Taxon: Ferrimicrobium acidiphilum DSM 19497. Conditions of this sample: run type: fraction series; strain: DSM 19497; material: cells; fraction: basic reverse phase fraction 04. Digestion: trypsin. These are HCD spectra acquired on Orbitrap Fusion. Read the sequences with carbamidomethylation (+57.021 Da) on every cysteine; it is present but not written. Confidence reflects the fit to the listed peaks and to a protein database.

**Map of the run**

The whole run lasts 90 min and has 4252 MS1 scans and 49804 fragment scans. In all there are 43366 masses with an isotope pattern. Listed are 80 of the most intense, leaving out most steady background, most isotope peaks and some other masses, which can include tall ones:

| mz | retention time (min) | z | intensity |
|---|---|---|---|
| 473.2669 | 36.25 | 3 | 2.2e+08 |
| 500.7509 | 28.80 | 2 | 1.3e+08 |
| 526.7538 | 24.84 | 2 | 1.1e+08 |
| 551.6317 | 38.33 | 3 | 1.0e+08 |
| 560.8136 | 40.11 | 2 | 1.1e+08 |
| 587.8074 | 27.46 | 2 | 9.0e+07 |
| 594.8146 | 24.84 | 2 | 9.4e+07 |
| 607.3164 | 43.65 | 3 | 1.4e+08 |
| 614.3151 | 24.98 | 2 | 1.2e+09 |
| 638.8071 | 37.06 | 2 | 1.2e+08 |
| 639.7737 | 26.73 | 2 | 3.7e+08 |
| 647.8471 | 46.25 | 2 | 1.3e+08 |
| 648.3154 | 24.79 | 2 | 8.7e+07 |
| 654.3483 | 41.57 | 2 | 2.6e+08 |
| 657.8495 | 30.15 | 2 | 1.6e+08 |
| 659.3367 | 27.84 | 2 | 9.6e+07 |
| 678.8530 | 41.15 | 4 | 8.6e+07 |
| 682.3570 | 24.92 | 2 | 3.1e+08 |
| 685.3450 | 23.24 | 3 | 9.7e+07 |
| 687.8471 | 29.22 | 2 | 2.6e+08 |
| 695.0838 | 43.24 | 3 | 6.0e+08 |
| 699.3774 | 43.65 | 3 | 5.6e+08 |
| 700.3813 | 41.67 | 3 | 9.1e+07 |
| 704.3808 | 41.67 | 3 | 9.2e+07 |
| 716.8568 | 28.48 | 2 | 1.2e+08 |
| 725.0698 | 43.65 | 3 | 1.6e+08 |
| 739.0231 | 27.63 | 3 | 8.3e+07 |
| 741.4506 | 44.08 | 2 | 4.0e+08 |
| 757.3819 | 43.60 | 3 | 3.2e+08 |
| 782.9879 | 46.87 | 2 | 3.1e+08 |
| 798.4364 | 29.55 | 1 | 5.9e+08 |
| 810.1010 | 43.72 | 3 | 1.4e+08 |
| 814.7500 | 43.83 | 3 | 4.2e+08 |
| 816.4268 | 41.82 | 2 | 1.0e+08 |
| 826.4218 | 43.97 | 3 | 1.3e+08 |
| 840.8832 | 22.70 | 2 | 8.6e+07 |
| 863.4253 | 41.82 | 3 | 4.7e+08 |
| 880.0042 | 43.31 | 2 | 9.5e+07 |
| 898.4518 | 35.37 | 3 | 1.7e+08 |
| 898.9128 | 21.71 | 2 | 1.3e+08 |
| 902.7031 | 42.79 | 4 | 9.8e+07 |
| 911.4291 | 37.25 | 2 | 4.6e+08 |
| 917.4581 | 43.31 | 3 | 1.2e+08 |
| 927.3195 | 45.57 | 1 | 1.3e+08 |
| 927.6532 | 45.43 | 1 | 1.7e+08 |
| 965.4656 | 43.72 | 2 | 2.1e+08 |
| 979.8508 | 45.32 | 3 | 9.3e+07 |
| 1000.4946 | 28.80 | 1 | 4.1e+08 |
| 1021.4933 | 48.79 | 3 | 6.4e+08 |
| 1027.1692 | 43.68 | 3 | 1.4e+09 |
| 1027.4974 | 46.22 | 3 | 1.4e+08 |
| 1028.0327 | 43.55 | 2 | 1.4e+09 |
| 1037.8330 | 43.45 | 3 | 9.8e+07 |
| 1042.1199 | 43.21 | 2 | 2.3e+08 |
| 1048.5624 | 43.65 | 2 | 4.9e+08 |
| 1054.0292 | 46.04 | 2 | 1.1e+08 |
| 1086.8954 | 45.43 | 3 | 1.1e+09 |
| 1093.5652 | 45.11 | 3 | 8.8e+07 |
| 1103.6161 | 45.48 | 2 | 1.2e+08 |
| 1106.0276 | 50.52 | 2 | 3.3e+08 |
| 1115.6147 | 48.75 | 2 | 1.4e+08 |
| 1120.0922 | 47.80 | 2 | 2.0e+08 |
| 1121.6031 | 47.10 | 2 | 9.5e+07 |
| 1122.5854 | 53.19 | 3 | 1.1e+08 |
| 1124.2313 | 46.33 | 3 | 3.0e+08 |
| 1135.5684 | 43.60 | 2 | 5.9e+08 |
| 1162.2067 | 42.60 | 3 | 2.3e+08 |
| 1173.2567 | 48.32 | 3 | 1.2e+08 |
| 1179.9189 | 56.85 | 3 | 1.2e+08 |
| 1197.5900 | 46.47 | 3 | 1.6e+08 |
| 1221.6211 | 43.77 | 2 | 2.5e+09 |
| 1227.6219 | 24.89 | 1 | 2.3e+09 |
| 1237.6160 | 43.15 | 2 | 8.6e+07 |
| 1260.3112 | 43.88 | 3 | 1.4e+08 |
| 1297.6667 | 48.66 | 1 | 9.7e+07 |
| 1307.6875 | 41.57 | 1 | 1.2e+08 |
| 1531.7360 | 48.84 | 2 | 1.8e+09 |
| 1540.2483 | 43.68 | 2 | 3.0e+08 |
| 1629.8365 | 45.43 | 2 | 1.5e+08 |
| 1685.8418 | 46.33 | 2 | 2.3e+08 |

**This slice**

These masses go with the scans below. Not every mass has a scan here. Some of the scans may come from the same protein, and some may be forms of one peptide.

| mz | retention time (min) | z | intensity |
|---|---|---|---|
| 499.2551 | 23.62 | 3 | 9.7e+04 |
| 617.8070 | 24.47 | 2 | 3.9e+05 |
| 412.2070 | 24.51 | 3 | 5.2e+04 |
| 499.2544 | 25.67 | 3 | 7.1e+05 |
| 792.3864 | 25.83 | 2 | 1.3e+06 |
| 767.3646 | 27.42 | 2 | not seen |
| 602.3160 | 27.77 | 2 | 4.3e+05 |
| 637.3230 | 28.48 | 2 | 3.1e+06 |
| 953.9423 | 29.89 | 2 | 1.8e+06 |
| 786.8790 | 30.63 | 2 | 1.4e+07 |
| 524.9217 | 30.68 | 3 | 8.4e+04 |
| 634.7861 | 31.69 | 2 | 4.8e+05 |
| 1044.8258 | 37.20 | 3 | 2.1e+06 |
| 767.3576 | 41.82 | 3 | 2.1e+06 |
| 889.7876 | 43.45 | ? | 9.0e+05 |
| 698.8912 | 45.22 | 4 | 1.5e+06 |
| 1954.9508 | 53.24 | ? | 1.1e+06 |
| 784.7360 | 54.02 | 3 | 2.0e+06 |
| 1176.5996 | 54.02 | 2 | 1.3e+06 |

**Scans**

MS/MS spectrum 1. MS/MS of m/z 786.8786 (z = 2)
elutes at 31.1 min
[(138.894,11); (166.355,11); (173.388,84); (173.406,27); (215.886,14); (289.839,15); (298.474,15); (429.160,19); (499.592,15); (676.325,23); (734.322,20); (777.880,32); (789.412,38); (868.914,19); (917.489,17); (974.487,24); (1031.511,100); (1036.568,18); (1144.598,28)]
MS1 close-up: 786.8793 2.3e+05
Assigned peaks: 676.325 -> y6; 789.412 -> y7; 974.487 -> y9; 1031.511 -> y10; 1144.598 -> y11; 429.160 -> b4; 777.880 -> parent-H2O++
First choice: SPDELGGQLSGDELR
Match probability: 90%
From: DNA topoisomerase 1 (topA, A0A0D8FUM1)

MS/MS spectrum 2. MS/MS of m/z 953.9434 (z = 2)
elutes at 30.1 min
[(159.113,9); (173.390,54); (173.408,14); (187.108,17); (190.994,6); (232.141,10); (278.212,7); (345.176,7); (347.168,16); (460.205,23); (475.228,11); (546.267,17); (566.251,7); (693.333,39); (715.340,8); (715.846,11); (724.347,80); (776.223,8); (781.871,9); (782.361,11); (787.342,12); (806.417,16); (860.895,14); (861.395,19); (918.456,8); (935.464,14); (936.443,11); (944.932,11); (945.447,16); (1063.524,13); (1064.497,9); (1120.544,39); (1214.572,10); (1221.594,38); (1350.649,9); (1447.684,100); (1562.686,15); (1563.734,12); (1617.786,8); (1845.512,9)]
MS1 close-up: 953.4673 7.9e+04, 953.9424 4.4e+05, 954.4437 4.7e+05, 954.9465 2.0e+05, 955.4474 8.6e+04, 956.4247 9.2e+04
Assigned peaks: 232.141 -> y2; 347.168 -> y3; 475.228 -> y4; 546.267 -> y5; 693.333 -> y6; 806.417 -> y7; 935.464 -> y8; 1063.524 -> y9; 1120.544 -> y10; 1221.594 -> y11; 1350.649 -> y12; 1447.684 -> y13; 724.347 -> y13++; 1562.686 -> y14; 781.871 -> y14++; 860.895 -> y16++; 187.108 -> b2; 345.176 -> b4; 460.205 -> b5; 787.342 -> b8; 1214.572 -> b12; 715.340 -> y13-H2O++; 159.113 -> a2; 944.932 -> parent-H2O++; 945.447 -> parent-NH3++; 715.846 -> y13-H2O++ M+1; 861.395 -> y16++ M+1
First choice: SVGTDPETGQEIFAQN(deam)GR
Match probability: 98%
From: DNA topoisomerase 1 (topA, A0A0D8FUM1)

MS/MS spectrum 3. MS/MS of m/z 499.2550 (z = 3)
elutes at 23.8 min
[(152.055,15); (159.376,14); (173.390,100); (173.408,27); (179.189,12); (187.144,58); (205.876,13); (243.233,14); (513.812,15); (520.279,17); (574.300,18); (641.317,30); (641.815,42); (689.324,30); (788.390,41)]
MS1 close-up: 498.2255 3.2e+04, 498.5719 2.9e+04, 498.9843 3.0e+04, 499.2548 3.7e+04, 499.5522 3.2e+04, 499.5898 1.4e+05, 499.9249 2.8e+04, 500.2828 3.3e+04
Assigned peaks: 574.300 -> y5; 689.324 -> y6; 788.390 -> y7; 641.317 -> y11++; 187.144 -> a2; 641.815 -> y11++ M+1
First choice: TLDQHLVN(deam)AQEAR
Match probability: 85%
Other candidates: TLDQHLVNAQ(deam)EAR - 5%
The site of the modification is ambiguous.
From: DNA topoisomerase 1 (topA, A0A0D8FUM1)

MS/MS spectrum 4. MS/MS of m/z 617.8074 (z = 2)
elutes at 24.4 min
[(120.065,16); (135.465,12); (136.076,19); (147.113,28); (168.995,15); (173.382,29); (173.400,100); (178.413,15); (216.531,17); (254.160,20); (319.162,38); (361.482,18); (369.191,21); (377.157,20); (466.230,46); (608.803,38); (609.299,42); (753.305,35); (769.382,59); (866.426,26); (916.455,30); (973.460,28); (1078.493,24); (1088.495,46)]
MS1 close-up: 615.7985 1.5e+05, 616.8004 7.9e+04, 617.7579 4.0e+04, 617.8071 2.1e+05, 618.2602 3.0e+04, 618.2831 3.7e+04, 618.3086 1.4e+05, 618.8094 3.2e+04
Assigned peaks: 147.113 -> y1; 319.162 -> y3; 466.230 -> y4; 866.426 -> y8; 1078.493 -> y10; 254.160 -> b2; 369.191 -> b3; 769.382 -> b7; 916.455 -> b8; 973.460 -> b9; 1088.495 -> b10; 608.803 -> parent-H2O++; 609.299 -> parent-NH3++
First choice: RPN(deam)SEAIFGDK
Match probability: 99%
From: Dihydrolipoyl dehydrogenase (lpdG, A0A0D8FY79)

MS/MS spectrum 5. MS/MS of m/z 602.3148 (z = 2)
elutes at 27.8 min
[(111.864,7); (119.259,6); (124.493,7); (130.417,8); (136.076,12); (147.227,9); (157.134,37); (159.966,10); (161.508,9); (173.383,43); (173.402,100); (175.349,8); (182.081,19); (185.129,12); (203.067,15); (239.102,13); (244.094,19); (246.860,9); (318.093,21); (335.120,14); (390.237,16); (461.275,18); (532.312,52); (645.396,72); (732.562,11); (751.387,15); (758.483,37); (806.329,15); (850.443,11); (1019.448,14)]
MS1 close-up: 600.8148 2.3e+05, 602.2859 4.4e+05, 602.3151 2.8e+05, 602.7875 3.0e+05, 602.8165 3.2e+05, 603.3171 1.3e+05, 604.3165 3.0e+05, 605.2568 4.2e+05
Assigned peaks: 390.237 -> y4; 461.275 -> y5; 532.312 -> y6; 645.396 -> y7; 758.483 -> y8; 203.067 -> b2; 318.093 -> b3
First choice: SDDQLIAAATAK
Match probability: 99%
From: Acyl-CoA dehydrogenase (acdA1, A0A0D8FY89)

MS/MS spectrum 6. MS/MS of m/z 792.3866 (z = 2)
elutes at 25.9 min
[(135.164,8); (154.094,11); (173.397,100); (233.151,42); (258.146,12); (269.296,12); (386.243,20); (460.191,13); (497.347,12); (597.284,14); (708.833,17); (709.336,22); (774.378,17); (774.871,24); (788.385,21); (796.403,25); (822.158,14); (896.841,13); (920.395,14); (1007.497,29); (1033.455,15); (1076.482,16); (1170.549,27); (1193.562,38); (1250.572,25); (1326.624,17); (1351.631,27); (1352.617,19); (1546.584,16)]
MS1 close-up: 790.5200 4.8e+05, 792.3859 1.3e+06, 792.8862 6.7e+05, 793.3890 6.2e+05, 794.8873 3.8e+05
Assigned peaks: 233.151 -> y2; 788.385 -> y8; 1170.549 -> y12; 1326.624 -> y14; 258.146 -> b3; 796.403 -> b9; 1007.497 -> b11; 1193.562 -> b13; 597.284 -> b13++; 1250.572 -> b14; 1351.631 -> b15
First choice: TGVGVTGHSPNGEGTTL
Match probability: 90%
From: Dihydrolipoyl dehydrogenase (lpdG, A0A0D8FY79)

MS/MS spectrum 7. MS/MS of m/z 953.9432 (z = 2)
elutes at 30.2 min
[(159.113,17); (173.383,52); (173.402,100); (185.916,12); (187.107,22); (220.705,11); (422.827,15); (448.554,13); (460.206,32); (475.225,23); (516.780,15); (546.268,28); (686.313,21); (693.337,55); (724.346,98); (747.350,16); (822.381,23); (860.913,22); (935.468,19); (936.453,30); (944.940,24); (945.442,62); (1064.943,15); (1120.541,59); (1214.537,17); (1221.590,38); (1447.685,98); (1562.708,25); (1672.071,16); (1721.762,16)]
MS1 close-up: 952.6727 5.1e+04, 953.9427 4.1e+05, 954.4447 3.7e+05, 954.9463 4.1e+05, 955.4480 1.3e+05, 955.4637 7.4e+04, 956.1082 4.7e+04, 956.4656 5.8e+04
Same precursor as scan 2 and at about the same time. Shared peaks include that scan's y5, y6, y8, y10, y11, y13, y13++ and y14.
Assigned peaks: 475.225 -> y4; 546.268 -> y5; 693.337 -> y6; 935.468 -> y8; 1120.541 -> y10; 1221.590 -> y11; 1447.685 -> y13; 724.346 -> y13++; 1562.708 -> y14; 187.107 -> b2; 460.206 -> b5; 1214.537 -> b12; 159.113 -> a2; 944.940 -> parent-H2O++; 945.442 -> parent-NH3++
First choice: SVGTDPETGQEIFAQN(deam)GR
Match probability: 55%
Other candidates: SVGTDPETGQEIFAQ(deam)NGR - 40%
The site of the modification is ambiguous.
From: DNA topoisomerase 1 (topA, A0A0D8FUM1)

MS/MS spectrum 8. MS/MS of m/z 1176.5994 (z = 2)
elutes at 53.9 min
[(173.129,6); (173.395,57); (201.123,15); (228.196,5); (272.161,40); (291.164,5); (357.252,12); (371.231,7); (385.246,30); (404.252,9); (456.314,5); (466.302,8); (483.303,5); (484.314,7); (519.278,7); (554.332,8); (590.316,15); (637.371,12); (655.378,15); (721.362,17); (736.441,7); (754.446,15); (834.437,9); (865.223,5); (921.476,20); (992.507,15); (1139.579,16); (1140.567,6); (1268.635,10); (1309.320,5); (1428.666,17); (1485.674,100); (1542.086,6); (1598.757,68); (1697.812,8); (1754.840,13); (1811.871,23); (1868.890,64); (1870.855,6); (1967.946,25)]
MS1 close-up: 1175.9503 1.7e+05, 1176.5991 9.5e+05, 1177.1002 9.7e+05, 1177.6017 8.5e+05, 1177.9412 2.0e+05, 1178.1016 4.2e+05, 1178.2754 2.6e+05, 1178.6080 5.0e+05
Assigned peaks: 291.164 -> y3; 404.252 -> y4; 519.278 -> y5; 590.316 -> y6; 721.362 -> y7; 834.437 -> y8; 921.476 -> y9; 992.507 -> y10; 1139.579 -> y11; 1428.666 -> y13; 1485.674 -> y14; 1598.757 -> y15; 1697.812 -> y16; 1754.840 -> y17; 1811.871 -> y18; 1868.890 -> y19; 1967.946 -> y20; 201.123 -> b2; 272.161 -> b3; 385.246 -> b4; 484.314 -> b5; 655.378 -> b8; 754.446 -> b9; 466.302 -> b5-H2O; 637.371 -> b8-H2O; 736.441 -> b9-H2O; 173.129 -> a2; 357.252 -> a4
First choice: TVAIVGGGVIGCEFASLMADLGSK
Match probability: 99%
From: Dihydrolipoyl dehydrogenase (lpdG, A0A0D8FY79)

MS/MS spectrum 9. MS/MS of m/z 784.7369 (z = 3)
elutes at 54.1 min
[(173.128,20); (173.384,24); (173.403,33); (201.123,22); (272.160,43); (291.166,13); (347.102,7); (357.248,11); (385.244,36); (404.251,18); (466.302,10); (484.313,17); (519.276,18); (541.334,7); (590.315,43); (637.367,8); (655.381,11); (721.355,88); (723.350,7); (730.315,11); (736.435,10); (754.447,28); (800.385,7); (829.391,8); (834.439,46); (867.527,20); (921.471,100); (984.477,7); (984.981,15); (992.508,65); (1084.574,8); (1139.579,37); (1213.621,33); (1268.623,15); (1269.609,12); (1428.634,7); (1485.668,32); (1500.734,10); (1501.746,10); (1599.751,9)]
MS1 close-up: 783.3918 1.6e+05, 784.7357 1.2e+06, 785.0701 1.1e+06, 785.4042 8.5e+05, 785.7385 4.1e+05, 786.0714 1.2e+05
The same neutral mass as scan 8, in a different charge state and at about the same time. Shared peaks include that scan's y5, y6, y7, y8, y9, y10, y11 and y14.
Assigned peaks: 291.166 -> y3; 404.251 -> y4; 519.276 -> y5; 590.315 -> y6; 721.355 -> y7; 834.439 -> y8; 921.471 -> y9; 992.508 -> y10; 1139.579 -> y11; 1268.623 -> y12; 1485.668 -> y14; 984.477 -> y20++; 201.123 -> b2; 272.160 -> b3; 385.244 -> b4; 484.313 -> b5; 541.334 -> b6; 655.381 -> b8; 754.447 -> b9; 867.527 -> b10; 1084.574 -> b12; 1213.621 -> b13; 466.302 -> b5-H2O; 637.367 -> b8-H2O; 736.435 -> b9-H2O; 173.128 -> a2; 357.248 -> a4; 347.102 -> int GCE; 984.981 -> y20++ M+1
First choice: TVAIVGGGVIGCEFASLMADLGSK
Match probability: 99%
From: Dihydrolipoyl dehydrogenase (lpdG, A0A0D8FY79)

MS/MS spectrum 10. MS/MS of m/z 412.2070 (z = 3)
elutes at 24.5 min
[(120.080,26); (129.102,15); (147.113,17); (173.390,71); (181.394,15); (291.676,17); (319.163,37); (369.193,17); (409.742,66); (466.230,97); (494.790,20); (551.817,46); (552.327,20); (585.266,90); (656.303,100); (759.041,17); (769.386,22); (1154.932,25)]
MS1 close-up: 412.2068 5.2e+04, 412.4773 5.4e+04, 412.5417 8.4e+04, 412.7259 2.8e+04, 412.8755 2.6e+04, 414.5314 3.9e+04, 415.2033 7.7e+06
Same neutral mass as scan 4, at another charge and at about the same time. The peaks in common include that scan's b3, b7, y1, y3 and y4.
Assigned peaks: 147.113 -> y1; 319.163 -> y3; 466.230 -> y4; 369.193 -> b3; 585.266 -> b5; 656.303 -> b6; 769.386 -> b7; 129.102 -> y1-H2O; 120.080 -> imm(F)
First choice: RPN(deam)SEAIFGDK
Match probability: 95%
From: Dihydrolipoyl dehydrogenase (lpdG, A0A0D8FY79)

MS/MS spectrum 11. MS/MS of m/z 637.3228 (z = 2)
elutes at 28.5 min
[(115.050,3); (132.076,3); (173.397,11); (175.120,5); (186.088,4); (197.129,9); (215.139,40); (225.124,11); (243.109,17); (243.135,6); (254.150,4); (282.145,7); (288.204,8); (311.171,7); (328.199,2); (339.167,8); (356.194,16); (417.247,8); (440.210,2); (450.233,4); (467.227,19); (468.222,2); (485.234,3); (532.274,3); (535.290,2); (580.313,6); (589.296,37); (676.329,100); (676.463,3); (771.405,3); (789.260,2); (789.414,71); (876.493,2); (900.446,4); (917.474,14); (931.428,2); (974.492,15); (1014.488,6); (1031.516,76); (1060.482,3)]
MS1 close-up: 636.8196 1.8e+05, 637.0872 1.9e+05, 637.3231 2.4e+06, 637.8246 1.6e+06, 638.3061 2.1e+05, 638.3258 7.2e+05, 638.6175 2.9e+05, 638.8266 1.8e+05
Against scan 1, this peptide measures about 299.11 Da lighter. Recurring here: that scan's y6, y7, y9 and y10.
Assigned peaks: 175.120 -> y1; 288.204 -> y2; 417.247 -> y3; 532.274 -> y4; 589.296 -> y5; 676.329 -> y6; 789.414 -> y7; 917.474 -> y8; 974.492 -> y9; 1031.516 -> y10; 243.135 -> b2; 485.234 -> b5; 771.405 -> y7-H2O; 900.446 -> y8-NH3; 450.233 -> y8-H2O++; 1014.488 -> y10-NH3; 225.124 -> b2-H2O; 282.145 -> b3-H2O; 339.167 -> b4-H2O; 467.227 -> b5-H2O; 580.313 -> b6-H2O; 215.139 -> a2; 115.050 -> int GG; 186.088 -> int GQ; 243.109 -> int GGQ; 356.194 -> int LGGQ
First choice: ELGGQLSGDELR
Match probability: 99%
From: DNA topoisomerase 1 (topA, A0A0D8FUM1)

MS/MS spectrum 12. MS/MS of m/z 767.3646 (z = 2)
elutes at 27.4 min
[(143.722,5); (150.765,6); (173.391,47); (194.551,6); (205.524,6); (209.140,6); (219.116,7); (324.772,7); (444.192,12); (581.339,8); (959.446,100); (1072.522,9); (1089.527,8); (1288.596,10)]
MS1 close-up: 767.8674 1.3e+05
Assigned peaks: 959.446 -> y9; 1072.522 -> b10; 444.192 -> b4-H2O; 219.116 -> a2
First choice: M(ox)VNTIPIGETDDGR
Match probability: 60%
From: DNA topoisomerase 1 (topA, A0A0D8FUM1), if the peptide is right

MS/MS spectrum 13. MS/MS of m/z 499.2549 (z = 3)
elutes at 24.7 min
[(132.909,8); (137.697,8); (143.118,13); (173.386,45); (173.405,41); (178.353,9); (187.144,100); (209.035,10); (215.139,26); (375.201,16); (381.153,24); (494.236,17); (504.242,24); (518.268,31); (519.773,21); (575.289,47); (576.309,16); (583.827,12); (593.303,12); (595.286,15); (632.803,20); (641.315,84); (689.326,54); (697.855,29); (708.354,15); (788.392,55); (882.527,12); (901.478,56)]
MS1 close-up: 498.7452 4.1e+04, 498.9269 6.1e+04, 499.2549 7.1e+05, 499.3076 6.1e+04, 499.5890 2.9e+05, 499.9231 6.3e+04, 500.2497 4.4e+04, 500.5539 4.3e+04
The same precursor as scan 3. A modification may sit on another residue here, which would move the fragments between the two sites. Shared peaks include that scan's y6, y7 and y11++.
Assigned peaks: 375.201 -> y3; 504.242 -> y4; 575.289 -> y5; 689.326 -> y6; 788.392 -> y7; 901.478 -> y8; 519.773 -> y9++; 641.315 -> y11++; 697.855 -> y12++; 215.139 -> b2; 595.286 -> b5; 632.803 -> y11-NH3++; 187.144 -> a2; 381.153 -> int DQH; 494.236 -> int LDQH
First choice: TLDQHLVNAQ(deam)EAR
Match probability: 99%
From: DNA topoisomerase 1 (topA, A0A0D8FUM1)

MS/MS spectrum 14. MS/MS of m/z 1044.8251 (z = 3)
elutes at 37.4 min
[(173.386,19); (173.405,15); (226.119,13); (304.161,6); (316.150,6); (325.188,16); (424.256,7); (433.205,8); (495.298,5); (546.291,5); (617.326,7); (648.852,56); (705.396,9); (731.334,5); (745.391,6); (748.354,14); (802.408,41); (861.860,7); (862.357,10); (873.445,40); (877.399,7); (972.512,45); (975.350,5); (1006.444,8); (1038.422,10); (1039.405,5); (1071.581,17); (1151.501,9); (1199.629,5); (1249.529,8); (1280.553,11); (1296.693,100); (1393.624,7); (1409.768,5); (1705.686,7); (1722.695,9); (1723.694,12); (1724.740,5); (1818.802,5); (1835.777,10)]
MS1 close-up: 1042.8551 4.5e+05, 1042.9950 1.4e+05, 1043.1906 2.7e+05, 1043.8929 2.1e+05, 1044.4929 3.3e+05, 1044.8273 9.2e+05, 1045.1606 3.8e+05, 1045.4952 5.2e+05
Assigned peaks: 304.161 -> y2; 433.205 -> y3; 546.291 -> y4; 617.326 -> y5; 745.391 -> y6; 802.408 -> y7; 873.445 -> y8; 972.512 -> y9; 1071.581 -> y10; 1199.629 -> y11; 1296.693 -> y12; 648.852 -> y12++; 1409.768 -> y13; 705.396 -> y13++; 748.354 -> b6; 877.399 -> b7; 1006.444 -> b8; 1249.529 -> b10; 1722.695 -> b14; 1835.777 -> b15; 731.334 -> b6-NH3; 1705.686 -> b14-NH3; 226.119 -> int PQ; 325.188 -> int PQV; 424.256 -> int PQVV; 1723.694 -> b14 M+1
First choice: IYQ(deam)ENVEENEDTQELPQVVAGQALEER isolated at M+1
Match probability: 85%
From: DNA topoisomerase 1 (topA, A0A0D8FUM1)

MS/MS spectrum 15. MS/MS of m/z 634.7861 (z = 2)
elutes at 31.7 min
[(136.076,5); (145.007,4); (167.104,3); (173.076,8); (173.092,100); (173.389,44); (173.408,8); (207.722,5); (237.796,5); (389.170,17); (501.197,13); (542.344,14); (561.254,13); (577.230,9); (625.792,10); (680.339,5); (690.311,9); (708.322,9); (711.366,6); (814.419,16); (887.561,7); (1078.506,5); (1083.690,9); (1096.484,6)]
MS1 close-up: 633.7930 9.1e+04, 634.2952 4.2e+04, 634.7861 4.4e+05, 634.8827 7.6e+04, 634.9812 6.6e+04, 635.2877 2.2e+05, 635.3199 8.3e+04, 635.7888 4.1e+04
Assigned peaks: 173.092 -> y2; 561.254 -> y6; 708.322 -> b7; 1096.484 -> b11; 577.230 -> b6-H2O; 690.311 -> b7-H2O; 625.792 -> parent-H2O++; 389.170 -> int TTGE
First choice: SSSEFGITTGEPG
Match probability: 60%
From: Dihydrolipoyl dehydrogenase (lpdG, A0A0D8FY79), if the peptide is right

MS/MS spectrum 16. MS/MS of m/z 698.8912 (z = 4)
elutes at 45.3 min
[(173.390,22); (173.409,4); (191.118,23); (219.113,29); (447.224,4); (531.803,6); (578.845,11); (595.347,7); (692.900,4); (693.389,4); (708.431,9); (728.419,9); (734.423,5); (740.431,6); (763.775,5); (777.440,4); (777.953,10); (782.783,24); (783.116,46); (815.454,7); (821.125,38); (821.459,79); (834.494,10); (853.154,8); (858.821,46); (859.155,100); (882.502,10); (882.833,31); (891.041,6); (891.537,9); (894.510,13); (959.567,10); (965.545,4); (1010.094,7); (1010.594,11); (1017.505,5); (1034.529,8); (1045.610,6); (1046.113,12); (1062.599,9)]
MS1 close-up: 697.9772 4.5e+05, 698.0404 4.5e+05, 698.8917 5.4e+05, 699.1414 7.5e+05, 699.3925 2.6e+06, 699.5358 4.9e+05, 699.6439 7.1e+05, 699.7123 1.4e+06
Assigned peaks: 578.845 -> y11++; 692.900 -> y13++; 728.419 -> y14++; 777.953 -> y15++; 834.494 -> y16++; 891.041 -> y17++; 959.567 -> y18++; 1010.094 -> y19++; 1045.610 -> y20++; 763.775 -> y22+++; 782.783 -> y23+++; 821.125 -> y24+++; 858.821 -> y25+++; 882.502 -> y26+++; 219.113 -> b2; 447.224 -> b4; 191.118 -> a2; 783.116 -> y23+++ M+1; 821.459 -> y24+++ M+1; 859.155 -> y25+++ M+1; 882.833 -> y26+++ M+1; 891.537 -> y17++ M+1; 1010.594 -> y19++ M+1; 1046.113 -> y20++ M+1
First choice: FALDGAQATHLLVALDGDRGTVLALVR
Match probability: 99%
From: Acyl-CoA dehydrogenase (acdA1, A0A0D8FY89)

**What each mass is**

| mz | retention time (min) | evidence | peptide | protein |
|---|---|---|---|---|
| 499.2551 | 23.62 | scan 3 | TLDQHLVN(deam)AQEAR (site uncertain) | topA |
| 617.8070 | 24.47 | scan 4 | RPN(deam)SEAIFGDK | lpdG |
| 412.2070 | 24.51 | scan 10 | RPN(deam)SEAIFGDK | lpdG |
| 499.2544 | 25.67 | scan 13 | TLDQHLVNAQ(deam)EAR | topA |
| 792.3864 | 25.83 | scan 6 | TGVGVTGHSPNGEGTTL | lpdG |
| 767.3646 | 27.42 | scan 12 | M(ox)VNTIPIGETDDGR (uncertain) | topA, if the peptide is right |
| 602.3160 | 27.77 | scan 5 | SDDQLIAAATAK | acdA1 |
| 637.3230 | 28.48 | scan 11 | ELGGQLSGDELR | topA |
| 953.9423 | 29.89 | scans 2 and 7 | SVGTDPETGQEIFAQN(deam)GR | topA |
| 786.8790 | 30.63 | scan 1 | SPDELGGQLSGDELR | topA |
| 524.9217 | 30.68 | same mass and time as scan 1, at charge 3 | SPDELGGQLSGDELR | topA |
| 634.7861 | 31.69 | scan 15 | SSSEFGITTGEPG (uncertain) | lpdG, if the peptide is right |
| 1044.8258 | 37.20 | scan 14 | IYQ(deam)ENVEENEDTQELPQVVAGQALEER isolated at M+1 | topA |
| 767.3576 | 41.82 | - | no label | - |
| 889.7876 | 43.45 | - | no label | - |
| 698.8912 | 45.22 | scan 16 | FALDGAQATHLLVALDGDRGTVLALVR | acdA1 |
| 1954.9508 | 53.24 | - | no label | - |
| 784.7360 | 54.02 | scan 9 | TVAIVGGGVIGCEFASLMADLGSK | lpdG |
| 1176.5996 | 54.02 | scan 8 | TVAIVGGGVIGCEFASLMADLGSK | lpdG |

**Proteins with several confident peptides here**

- Scans 1, 2, 3, 7, 11, 13 and 14: 5 peptides of DNA topoisomerase 1 (topA, A0A0D8FUM1). These scans cover residues 140-152, 384-398, 462-488 and 737-754 of its 862 residues. Scan 12 may belong here too.
- Scans 4, 6, 8, 9 and 10: 3 peptides of Dihydrolipoyl dehydrogenase (lpdG, A0A0D8FY79). These scans cover residues 174-197, 232-248 and 268-278 of its 462 residues. Scan 15 may belong here too.
- Scans 5 and 16: 2 peptides of Acyl-CoA dehydrogenase (acdA1, A0A0D8FY89). These scans cover residues 157-183 and 301-312 of its 373 residues.